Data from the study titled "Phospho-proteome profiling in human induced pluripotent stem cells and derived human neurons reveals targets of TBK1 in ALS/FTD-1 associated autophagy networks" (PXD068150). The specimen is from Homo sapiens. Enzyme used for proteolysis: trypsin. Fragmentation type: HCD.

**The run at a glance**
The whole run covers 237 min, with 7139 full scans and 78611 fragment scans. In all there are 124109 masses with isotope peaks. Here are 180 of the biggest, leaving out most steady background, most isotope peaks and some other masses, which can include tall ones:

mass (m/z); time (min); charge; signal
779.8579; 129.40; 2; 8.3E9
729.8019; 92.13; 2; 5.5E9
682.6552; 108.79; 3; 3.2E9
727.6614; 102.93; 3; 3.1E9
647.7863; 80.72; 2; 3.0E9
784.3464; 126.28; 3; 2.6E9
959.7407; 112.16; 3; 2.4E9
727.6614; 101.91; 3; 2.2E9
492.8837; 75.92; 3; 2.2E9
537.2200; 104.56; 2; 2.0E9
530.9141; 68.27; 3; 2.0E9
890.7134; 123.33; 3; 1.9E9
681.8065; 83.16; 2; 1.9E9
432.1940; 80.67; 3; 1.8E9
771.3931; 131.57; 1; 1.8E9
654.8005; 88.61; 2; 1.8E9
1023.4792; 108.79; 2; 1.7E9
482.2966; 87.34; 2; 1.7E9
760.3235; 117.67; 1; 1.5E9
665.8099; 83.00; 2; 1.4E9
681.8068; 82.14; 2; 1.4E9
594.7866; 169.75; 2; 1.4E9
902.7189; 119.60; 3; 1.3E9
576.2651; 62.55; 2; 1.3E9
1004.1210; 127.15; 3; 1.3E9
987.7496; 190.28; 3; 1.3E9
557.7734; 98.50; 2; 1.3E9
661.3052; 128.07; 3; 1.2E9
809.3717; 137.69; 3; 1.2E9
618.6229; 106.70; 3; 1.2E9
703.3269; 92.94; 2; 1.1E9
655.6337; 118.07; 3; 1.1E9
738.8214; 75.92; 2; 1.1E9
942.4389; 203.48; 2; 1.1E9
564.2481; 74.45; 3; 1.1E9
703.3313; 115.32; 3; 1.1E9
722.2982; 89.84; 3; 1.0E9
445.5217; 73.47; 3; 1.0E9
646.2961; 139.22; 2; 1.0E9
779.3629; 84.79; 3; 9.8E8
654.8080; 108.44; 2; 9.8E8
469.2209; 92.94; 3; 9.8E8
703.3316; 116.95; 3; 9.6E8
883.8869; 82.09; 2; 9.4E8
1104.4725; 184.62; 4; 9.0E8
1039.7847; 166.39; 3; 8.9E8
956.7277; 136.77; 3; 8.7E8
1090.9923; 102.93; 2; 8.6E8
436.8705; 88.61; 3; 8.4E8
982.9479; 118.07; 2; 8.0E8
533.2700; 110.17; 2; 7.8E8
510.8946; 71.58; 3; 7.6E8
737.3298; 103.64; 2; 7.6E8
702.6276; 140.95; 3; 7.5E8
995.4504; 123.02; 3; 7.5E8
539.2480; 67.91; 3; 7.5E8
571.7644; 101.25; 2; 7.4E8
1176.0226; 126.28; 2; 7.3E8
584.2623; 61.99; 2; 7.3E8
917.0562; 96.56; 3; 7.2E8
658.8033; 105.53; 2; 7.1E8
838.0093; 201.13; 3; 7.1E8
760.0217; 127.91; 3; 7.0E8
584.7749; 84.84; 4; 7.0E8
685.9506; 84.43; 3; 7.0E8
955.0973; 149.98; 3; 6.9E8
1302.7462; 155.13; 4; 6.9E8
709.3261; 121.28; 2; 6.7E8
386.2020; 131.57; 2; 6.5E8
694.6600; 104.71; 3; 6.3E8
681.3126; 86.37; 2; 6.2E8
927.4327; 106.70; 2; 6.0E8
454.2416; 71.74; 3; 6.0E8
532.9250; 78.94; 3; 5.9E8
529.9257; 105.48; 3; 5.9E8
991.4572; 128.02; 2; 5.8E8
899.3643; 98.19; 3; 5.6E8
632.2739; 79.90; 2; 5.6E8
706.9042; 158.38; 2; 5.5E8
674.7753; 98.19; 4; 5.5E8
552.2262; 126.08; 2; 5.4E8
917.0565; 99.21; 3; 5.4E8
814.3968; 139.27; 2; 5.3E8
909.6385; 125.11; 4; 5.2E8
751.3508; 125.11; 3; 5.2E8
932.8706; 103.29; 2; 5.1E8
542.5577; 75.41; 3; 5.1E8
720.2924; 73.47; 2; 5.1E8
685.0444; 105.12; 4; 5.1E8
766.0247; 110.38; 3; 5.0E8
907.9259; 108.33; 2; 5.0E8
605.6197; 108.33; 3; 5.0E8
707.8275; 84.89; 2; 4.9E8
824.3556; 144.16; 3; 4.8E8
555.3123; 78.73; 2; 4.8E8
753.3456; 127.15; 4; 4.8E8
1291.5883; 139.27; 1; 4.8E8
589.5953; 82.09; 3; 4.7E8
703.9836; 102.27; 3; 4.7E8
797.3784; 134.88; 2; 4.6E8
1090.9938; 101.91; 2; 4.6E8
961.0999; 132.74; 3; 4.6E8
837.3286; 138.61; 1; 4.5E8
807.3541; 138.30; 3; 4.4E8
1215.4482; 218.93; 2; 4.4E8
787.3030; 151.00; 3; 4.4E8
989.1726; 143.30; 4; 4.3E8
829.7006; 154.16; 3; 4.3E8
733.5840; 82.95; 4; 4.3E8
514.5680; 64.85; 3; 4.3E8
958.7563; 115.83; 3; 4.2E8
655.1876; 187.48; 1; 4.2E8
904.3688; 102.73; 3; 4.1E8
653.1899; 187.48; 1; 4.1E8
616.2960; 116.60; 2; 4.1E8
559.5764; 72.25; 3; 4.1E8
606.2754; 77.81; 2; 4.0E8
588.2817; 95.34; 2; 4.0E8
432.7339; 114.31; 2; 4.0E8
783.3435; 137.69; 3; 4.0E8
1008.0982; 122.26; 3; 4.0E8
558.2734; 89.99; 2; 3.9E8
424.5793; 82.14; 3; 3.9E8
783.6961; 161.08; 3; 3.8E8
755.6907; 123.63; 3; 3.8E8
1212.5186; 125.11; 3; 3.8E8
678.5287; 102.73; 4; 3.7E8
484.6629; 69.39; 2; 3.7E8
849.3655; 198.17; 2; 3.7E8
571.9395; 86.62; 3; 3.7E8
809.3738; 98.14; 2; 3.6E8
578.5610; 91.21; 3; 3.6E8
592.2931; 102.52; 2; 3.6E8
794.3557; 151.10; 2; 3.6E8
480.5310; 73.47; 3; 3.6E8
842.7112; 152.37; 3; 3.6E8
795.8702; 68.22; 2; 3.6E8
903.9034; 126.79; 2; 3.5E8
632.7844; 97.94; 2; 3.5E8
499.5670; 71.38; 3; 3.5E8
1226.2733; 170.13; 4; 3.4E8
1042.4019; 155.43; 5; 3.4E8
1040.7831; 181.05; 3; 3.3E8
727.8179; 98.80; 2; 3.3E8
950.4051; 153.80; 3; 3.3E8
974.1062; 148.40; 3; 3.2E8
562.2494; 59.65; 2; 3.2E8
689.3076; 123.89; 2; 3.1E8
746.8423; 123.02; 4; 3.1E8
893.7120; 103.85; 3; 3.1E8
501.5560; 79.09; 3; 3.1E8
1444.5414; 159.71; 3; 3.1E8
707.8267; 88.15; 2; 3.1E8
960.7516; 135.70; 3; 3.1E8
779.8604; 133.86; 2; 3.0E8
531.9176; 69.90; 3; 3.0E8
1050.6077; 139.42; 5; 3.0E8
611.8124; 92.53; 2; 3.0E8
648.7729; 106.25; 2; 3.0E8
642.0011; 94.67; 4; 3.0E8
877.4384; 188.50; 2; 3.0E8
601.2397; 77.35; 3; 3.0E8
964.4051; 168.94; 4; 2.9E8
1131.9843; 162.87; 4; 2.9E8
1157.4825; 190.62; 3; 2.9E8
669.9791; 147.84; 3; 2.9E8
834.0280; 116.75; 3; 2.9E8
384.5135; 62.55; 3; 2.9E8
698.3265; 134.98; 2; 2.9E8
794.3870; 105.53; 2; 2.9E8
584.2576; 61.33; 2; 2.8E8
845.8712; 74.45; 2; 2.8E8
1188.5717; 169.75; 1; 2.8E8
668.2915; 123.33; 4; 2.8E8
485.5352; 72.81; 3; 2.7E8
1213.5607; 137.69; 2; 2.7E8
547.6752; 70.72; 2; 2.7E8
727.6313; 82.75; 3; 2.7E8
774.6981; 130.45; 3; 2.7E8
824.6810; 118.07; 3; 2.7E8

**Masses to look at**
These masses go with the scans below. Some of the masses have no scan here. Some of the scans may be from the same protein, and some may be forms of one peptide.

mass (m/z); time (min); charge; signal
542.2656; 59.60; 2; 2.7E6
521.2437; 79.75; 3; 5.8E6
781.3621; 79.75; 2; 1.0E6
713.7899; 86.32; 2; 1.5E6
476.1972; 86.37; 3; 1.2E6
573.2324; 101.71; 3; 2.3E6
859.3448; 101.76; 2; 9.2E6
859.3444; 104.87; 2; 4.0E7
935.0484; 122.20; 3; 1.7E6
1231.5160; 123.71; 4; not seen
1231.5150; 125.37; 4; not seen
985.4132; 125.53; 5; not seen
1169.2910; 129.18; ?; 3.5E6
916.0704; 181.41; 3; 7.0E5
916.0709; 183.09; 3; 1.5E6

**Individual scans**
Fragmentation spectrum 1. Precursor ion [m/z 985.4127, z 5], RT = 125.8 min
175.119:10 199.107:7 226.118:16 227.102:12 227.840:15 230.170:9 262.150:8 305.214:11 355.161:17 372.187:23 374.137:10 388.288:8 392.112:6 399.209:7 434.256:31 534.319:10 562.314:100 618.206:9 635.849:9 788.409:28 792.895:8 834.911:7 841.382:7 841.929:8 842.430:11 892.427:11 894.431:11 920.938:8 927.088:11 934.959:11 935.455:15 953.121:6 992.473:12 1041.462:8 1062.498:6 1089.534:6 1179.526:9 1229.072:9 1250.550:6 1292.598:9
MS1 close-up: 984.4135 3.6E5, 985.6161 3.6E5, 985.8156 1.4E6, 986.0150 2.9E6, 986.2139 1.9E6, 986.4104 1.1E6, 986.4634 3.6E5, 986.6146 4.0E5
Best match: (tmtpro)-EQPEM(ox)EDANS(ph)EK(tmtpro)S(ph)INEENGEVS(ph)EDQS(ph)QNK(tmtpro)HSR
Certainty: 0.75
Also possible: none
Protein: Serine/threonine-protein kinase PRP4 homolog (PRP4K, Q13523), if the peptide is right
Peak assignments:
562.314,b2
434.256,b1
788.409,b4
355.161,internal QPE
226.118,internal QP
227.102,internal PE
305.214,intact tag
842.430,internal EK(tmtpro)S(ph)I
175.119,y1
534.319,a2
374.137,internal PEM(ox)
635.849,y8-H3PO4^2
618.206,internal PEM(ox)ED
262.150,y2
199.107,internal PE-CO
399.209,y3
841.382,y11-H3PO4^2
392.112,internal M(ox)ED
1250.550,b8

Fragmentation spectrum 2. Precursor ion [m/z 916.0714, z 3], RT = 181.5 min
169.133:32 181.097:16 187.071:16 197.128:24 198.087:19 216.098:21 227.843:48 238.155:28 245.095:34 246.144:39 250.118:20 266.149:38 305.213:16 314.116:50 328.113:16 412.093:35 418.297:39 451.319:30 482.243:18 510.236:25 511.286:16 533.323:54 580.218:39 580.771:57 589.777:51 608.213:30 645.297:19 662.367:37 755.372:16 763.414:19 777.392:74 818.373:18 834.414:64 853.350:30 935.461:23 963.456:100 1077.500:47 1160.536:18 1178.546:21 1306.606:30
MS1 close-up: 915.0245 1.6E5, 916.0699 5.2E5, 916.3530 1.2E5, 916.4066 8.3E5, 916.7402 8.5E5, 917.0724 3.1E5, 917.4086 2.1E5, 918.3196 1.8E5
Best match: (tmtpro)-IDEDGENTQIEDTEPM(ox)S(ph)PVLN
Certainty: 0.99
Also possible: none
Protein: TP53-binding protein 1 (TP53BP1, Q12888)
Peak assignments:
963.456,b6
777.392,b4
834.414,b5
533.323,b2
1077.500,b7
418.297,b1
246.144,y2
662.367,b3
412.093,internal PM(ox)S(ph)
245.095,internal PM(ox)
169.133,internal PV-CO
853.350,y7
1306.606,b9
608.213,internal PM(ox)S(ph)PV
197.128,internal PV
935.461,a6
1178.546,b8
216.098,internal NT
198.087,internal NT-H2O
1160.536,b8-H2O
305.213,intact tag
755.372,y7-H3PO4
187.071,internal GE
511.286,y5-H3PO4

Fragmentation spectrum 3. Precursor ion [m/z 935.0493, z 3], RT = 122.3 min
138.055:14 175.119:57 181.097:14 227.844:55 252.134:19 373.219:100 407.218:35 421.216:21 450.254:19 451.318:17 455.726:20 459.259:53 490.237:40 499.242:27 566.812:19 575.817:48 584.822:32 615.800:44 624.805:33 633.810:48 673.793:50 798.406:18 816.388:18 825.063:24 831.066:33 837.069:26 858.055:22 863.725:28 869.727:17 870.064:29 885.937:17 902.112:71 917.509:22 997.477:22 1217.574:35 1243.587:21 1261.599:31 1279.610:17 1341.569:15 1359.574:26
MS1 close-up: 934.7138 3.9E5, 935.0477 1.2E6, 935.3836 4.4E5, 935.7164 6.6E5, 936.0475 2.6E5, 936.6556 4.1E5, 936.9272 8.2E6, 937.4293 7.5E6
Best match: (tmtpro)-RS(ph)NVS(ph)SPAT(ph)PTASSSSSTT(ph)PTR
Certainty: 0.40
Also possible: (tmtpro)-RS(ph)NVS(ph)SPAT(ph)PTASS(ph)SSSTTPTR 0.10; (tmtpro)-RS(ph)NVS(ph)SPAT(ph)PTASSSSS(ph)TTPTR 0.05; (tmtpro)-RS(ph)NVS(ph)SPAT(ph)PTASSSS(ph)STTPTR 0.05
Localization is not certain.
Protein: TP53-binding protein 1 (TP53BP1, Q12888), if the peptide is right
Peak assignments (best match):
373.219,y3
175.119,y1
673.793,b9-H3PO4^2
1261.599,y13-H3PO4
499.242,b6-H3PO4^2
1359.574,y13
997.477,b6-H3PO4
421.216,b4^2
455.726,b5-H3PO4^2
1341.569,y13-H2O

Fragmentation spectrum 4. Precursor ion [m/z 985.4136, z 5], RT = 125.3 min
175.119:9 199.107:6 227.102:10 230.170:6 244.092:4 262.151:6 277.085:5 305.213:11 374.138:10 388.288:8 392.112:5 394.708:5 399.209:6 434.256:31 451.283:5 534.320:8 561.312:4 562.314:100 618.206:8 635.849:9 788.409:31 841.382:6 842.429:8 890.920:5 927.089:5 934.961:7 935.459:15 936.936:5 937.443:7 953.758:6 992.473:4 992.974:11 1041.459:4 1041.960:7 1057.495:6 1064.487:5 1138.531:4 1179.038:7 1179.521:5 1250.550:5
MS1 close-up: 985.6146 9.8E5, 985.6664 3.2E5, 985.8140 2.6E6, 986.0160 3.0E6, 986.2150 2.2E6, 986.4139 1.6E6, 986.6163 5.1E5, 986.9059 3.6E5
Best match: no reliable match

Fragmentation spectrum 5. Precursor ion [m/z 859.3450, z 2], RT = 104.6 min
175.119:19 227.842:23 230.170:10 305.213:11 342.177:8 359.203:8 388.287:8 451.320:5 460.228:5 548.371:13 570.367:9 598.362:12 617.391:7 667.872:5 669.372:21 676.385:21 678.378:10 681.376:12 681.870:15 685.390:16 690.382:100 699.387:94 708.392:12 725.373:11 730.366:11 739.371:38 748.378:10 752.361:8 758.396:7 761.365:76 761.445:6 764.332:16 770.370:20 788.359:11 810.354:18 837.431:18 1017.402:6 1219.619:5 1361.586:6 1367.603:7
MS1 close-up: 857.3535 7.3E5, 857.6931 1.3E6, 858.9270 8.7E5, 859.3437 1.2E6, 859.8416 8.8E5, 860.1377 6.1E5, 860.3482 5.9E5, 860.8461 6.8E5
Best match: (tmtpro)-T(ph)VSS(ph)DGC(cam)STPSR
Certainty: 0.35
Also possible: (tmtpro)-TVS(ph)S(ph)DGC(cam)STPSR 0.30; (tmtpro)-T(ph)VS(ph)SDGC(cam)STPSR 0.20
Localization is not certain.
Protein: TP53-binding protein 1 (TP53BP1, Q12888)
Peak assignments (best match):
175.119,y1
810.354,precursor-H3PO4^2
764.332,y7
305.213,intact tag
359.203,y3
342.177,y3-NH3

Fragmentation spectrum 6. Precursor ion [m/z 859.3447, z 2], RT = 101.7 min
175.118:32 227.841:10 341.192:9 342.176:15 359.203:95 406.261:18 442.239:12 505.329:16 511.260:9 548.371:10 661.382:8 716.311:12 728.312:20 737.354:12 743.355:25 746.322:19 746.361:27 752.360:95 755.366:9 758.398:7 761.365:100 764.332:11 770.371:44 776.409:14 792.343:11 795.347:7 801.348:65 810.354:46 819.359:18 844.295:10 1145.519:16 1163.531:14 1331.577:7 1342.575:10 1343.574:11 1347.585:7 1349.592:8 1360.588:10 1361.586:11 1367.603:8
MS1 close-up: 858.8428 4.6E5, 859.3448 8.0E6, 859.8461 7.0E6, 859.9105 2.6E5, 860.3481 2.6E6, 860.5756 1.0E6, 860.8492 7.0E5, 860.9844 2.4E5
Best match: (tmtpro)-TVSS(ph)DGC(cam)ST(ph)PSR
Certainty: 0.50
Also possible: (tmtpro)-TVS(ph)SDGC(cam)ST(ph)PSR 0.45
Localization is not certain.
Protein: TP53-binding protein 1 (TP53BP1, Q12888)
Peak assignments (best match):
359.203,y3
810.354,precursor-H3PO4^2
175.118,y1
746.322,y7-H3PO4
406.261,b1
505.329,b2
342.176,y3-NH3
776.409,b5-H3PO4
442.239,y4-H3PO4
844.295,y7
341.192,y3-H2O
661.382,b4-H3PO4

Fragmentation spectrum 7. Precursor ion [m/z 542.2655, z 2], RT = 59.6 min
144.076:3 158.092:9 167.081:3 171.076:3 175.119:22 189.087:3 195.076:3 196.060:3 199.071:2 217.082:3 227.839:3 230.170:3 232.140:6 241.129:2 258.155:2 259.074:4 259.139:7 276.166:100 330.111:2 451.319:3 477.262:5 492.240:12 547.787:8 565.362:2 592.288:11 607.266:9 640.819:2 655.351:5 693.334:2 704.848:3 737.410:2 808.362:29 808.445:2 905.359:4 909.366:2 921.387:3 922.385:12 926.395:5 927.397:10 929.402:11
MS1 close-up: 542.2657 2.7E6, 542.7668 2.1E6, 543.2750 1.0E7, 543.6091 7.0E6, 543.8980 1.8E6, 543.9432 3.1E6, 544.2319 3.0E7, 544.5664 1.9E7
Best match: (tmtpro)-GDDTDTR
Certainty: 0.99
Also possible: none
Protein: TP53-binding protein 1 (TP53BP1, Q12888)
Peak assignments:
276.166,y2
808.362,b5
175.119,y1
492.240,y4
592.288,b3
158.092,y1-NH3
607.266,y5
259.139,y2-NH3
477.262,b2
189.087,internal DT-CO
217.082,internal DT
258.155,y2-H2O
199.071,internal DT-H2O
693.334,b4

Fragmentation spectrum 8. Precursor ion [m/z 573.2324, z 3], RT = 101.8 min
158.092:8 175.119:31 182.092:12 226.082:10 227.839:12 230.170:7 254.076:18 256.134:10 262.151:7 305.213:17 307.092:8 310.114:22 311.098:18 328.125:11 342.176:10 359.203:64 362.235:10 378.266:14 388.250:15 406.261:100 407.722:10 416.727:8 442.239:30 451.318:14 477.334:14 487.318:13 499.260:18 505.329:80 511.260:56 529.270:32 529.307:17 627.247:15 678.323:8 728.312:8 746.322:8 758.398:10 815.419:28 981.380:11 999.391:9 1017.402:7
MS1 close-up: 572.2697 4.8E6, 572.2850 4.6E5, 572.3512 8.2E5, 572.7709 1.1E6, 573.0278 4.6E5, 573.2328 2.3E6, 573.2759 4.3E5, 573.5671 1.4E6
Best match: (tmtpro)-TVSS(ph)DGC(cam)ST(ph)PSR
Certainty: 0.55
Also possible: (tmtpro)-TVS(ph)SDGC(cam)ST(ph)PSR 0.35
Localization is not certain.
Protein: TP53-binding protein 1 (TP53BP1, Q12888)
Peak assignments (best match):
406.261,b1
505.329,b2
359.203,y3
529.270,y5-H3PO4
175.119,y1
442.239,y4-H3PO4
305.213,intact tag
627.247,y5
477.334,a2
378.266,a1
487.318,b2-H2O
342.176,y3-NH3
158.092,y1-NH3
746.322,y7-H3PO4
262.151,y2

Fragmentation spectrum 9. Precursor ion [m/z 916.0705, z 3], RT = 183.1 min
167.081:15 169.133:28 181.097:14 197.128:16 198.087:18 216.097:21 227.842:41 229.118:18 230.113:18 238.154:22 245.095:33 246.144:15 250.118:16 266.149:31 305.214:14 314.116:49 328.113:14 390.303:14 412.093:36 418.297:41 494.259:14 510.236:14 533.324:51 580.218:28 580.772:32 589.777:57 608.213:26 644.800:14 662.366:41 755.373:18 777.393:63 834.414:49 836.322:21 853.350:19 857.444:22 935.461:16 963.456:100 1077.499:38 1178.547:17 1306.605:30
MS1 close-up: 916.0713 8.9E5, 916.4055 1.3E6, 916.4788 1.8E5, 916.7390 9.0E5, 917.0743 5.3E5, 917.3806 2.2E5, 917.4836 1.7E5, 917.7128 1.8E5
Same precursor as scan 2, but 2 min later. The peaks in common include scan 2's b4, b5, b6, b7, b8, b9, y2 and y7.
Best match: (tmtpro)-IDEDGENTQIEDTEPM(ox)S(ph)PVLN
Certainty: 0.99
Also possible: none
Protein: TP53-binding protein 1 (TP53BP1, Q12888)
Peak assignments:
963.456,b6
777.393,b4
533.324,b2
834.414,b5
662.366,b3
418.297,b1
1077.499,b7
412.093,internal PM(ox)S(ph)
245.095,internal PM(ox)
1306.605,b9
169.133,internal PV-CO
608.213,internal PM(ox)S(ph)PV
836.322,y7-NH3
216.097,internal NT
853.350,y7
755.373,y7-H3PO4
198.087,internal NT-H2O
230.113,internal TQ
229.118,y2-NH3
1178.547,b8
197.128,internal PV
935.461,a6
246.144,y2
305.214,intact tag
390.303,a1

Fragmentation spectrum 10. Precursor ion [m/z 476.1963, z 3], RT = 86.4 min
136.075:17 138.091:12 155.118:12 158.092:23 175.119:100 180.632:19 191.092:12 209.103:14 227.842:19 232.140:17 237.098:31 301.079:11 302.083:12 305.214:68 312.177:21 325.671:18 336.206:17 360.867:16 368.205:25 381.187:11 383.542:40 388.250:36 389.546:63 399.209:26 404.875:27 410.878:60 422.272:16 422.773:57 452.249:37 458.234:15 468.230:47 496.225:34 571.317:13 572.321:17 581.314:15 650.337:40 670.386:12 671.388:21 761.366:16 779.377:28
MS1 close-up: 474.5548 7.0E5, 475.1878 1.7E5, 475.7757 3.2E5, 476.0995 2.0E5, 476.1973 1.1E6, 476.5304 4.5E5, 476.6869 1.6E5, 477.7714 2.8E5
Best match: (tmtpro)-M(ox)ES(ph)LS(ph)SHR
Certainty: 0.95
Also possible: none
Protein: TP53-binding protein 1 (TP53BP1, Q12888)
Peak assignments:
175.119,y1
305.214,intact tag
468.230,y4-H3PO4
452.249,b1
399.209,y3
158.092,y1-NH3
312.177,y2
581.314,y5-H3PO4

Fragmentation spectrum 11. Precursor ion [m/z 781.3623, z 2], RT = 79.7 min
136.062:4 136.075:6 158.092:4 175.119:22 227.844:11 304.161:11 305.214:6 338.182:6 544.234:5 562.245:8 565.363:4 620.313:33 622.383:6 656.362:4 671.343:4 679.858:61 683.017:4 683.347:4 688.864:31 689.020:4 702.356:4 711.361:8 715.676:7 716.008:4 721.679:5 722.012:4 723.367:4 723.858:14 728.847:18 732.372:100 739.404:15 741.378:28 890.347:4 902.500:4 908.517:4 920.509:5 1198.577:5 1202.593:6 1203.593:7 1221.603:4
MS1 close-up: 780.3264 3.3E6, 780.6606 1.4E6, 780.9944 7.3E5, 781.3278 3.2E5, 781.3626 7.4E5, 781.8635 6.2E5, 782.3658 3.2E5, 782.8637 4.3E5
Best match: (tmtpro)-LRSGS(ph)DEEER
Certainty: 0.50
Also possible: (tmtpro)-LRS(ph)GSDEEER 0.40
Localization is not certain.
Protein: Lateral signaling target protein 2 homolog (ZFYVE28, Q9HCC9)
Peak assignments (best match):
732.372,precursor-H3PO4^2
175.119,y1
304.161,y2
562.245,y4
305.214,intact tag
544.234,y4-H2O
158.092,y1-NH3
902.500,b6-H3PO4
890.347,y8-H3PO4

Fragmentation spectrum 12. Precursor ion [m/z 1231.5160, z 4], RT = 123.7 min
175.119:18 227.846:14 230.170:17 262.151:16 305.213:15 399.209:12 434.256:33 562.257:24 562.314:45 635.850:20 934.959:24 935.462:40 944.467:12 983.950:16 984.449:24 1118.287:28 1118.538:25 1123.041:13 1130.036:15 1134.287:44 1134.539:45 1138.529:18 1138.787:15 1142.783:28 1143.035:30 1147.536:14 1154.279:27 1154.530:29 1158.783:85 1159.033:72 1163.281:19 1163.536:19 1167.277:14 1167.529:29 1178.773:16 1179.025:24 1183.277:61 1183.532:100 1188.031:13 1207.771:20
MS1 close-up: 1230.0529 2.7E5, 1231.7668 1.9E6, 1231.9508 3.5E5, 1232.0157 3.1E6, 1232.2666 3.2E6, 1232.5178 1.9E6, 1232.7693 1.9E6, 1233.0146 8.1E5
Best match: (tmtpro)-EQPEM(ox)EDANS(ph)EK(tmtpro)S(ph)INEENGEVS(ph)EDQS(ph)QNK(tmtpro)HSR
Certainty: 0.60
Also possible: none
Protein: Serine/threonine-protein kinase PRP4 homolog (PRP4K, Q13523), if the peptide is right
Peak assignments:
562.314,b2
434.256,b1
984.449,y14-H3PO4^2 M+1
635.850,y8-H3PO4^2
175.119,y1
983.950,y14-H3PO4^2
262.151,y2
305.213,intact tag
399.209,y3

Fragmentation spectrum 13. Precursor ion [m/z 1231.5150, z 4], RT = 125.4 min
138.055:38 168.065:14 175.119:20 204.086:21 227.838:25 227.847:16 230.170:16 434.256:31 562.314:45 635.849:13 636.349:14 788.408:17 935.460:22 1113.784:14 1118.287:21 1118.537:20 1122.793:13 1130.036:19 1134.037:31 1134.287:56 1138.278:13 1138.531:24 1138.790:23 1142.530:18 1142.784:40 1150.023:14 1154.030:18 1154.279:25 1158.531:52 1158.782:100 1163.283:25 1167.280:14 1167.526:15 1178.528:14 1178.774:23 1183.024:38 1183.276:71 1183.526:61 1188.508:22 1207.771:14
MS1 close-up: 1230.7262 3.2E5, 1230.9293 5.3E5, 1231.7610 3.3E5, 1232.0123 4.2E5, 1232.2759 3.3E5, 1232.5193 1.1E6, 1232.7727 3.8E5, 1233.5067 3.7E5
Best match: (tmtpro)-EQPEM(ox)EDANS(ph)EK(tmtpro)S(ph)INEENGEVS(ph)EDQS(ph)QNK(tmtpro)HSR
Certainty: 0.25
Also possible: (tmtpro)-EQPEM(ox)EDANS(ph)EK(tmtpro)S(ph)INEENGEVS(ph)EDQSQNK(tmtpro)HS(ph)R 0.20
Localization is not certain.
Protein: Serine/threonine-protein kinase PRP4 homolog (PRP4K, Q13523), if the peptide is right
Peak assignments (best match):
562.314,b2
434.256,b1
175.119,y1
788.408,b4
636.349,y8-H3PO4^2 M+1
635.849,y8-H3PO4^2

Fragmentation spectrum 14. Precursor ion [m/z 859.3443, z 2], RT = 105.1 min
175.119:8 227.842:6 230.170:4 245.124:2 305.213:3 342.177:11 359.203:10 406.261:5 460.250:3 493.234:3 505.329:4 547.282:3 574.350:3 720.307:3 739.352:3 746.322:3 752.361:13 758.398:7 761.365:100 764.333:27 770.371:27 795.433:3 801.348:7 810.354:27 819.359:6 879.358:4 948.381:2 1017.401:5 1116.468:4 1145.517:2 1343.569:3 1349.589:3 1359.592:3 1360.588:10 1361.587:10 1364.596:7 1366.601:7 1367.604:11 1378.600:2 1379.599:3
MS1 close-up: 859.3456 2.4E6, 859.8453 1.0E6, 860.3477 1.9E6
Best match: (tmtpro)-TVS(ph)S(ph)DGC(cam)STPSR
Certainty: 0.99
Also possible: none
Protein: TP53-binding protein 1 (TP53BP1, Q12888)
Peak assignments:
764.333,y7
810.354,precursor-H3PO4^2
342.177,y3-NH3
359.203,y3
175.119,y1
406.261,b1
505.329,b2
879.358,y8
547.282,y5
305.213,intact tag
460.250,y4
746.322,y7-H2O
574.350,b3-H3PO4
948.381,y9-H3PO4
245.124,y2-NH3

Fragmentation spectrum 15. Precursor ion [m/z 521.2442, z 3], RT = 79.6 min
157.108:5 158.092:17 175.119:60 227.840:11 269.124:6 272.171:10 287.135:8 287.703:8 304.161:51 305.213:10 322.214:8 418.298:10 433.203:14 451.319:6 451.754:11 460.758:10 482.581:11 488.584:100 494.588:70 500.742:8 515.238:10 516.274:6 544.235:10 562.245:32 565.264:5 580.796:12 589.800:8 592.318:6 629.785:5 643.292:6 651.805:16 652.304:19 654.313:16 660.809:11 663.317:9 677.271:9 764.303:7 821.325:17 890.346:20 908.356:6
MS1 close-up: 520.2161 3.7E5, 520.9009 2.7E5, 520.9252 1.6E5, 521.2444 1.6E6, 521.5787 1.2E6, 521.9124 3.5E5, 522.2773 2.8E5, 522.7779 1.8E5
Best match: (tmtpro)-LRS(ph)GSDEEER
Certainty: 0.99
Also possible: none
Protein: Lateral signaling target protein 2 homolog (ZFYVE28, Q9HCC9)
Peak assignments:
488.584,precursor-H3PO4^3
175.119,y1
304.161,y2
562.245,y4
890.346,y8-H3PO4
158.092,y1-NH3
821.325,y7
433.203,y3
580.796,b8-H3PO4^2
451.754,b6-H3PO4^2
418.298,b1
515.238,precursor-H2O^3
305.213,intact tag
544.235,y4-H2O
677.271,y5
322.214,b3-H3PO4^2
287.703,b2^2
500.742,b6^2
287.135,y2-NH3
764.303,y6
516.274,b7-H3PO4^2
157.108,y1-H2O
565.264,b7^2
629.785,b8^2

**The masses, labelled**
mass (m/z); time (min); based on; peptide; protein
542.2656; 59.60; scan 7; (tmtpro)-GDDTDTR; TP53BP1
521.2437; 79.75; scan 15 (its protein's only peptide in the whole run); (tmtpro)-LRS(ph)GSDEEER; ZFYVE28 (rests on one peptide)
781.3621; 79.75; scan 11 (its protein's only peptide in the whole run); (tmtpro)-LRSGS(ph)DEEER (site uncertain); ZFYVE28 (rests on one peptide)
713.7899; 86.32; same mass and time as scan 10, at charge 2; (tmtpro)-M(ox)ES(ph)LS(ph)SHR; TP53BP1
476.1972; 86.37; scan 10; (tmtpro)-M(ox)ES(ph)LS(ph)SHR; TP53BP1
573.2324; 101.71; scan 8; (tmtpro)-TVSS(ph)DGC(cam)ST(ph)PSR (site uncertain); TP53BP1
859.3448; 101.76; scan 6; (tmtpro)-TVSS(ph)DGC(cam)ST(ph)PSR (site uncertain); TP53BP1
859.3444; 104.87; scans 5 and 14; (tmtpro)-TVS(ph)S(ph)DGC(cam)STPSR; TP53BP1
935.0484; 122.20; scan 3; (tmtpro)-RS(ph)NVS(ph)SPAT(ph)PTASSSSSTT(ph)PTR (only a guess); TP53BP1, if the peptide is right
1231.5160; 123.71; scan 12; (tmtpro)-EQPEM(ox)EDANS(ph)EK(tmtpro)S(ph)INEENGEVS(ph)EDQS(ph)QNK(tmtpro)HSR (uncertain); PRP4K, if the peptide is right
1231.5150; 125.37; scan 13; (tmtpro)-EQPEM(ox)EDANS(ph)EK(tmtpro)S(ph)INEENGEVS(ph)EDQS(ph)QNK(tmtpro)HSR (only a guess); PRP4K, if the peptide is right
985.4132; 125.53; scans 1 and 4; (tmtpro)-EQPEM(ox)EDANS(ph)EK(tmtpro)S(ph)INEENGEVS(ph)EDQS(ph)QNK(tmtpro)HSR (uncertain); PRP4K, if the peptide is right
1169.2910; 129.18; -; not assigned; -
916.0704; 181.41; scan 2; (tmtpro)-IDEDGENTQIEDTEPM(ox)S(ph)PVLN; TP53BP1
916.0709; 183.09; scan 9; (tmtpro)-IDEDGENTQIEDTEPM(ox)S(ph)PVLN; TP53BP1

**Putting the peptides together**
- Scans 2, 5, 6, 7, 8, 9, 10 and 14: 4 peptides of TP53-binding protein 1 (TP53BP1, Q12888). These scans cover residues 313-324, 528-556 and 588-594 of its 1972 residues. Scan 3 may belong here too.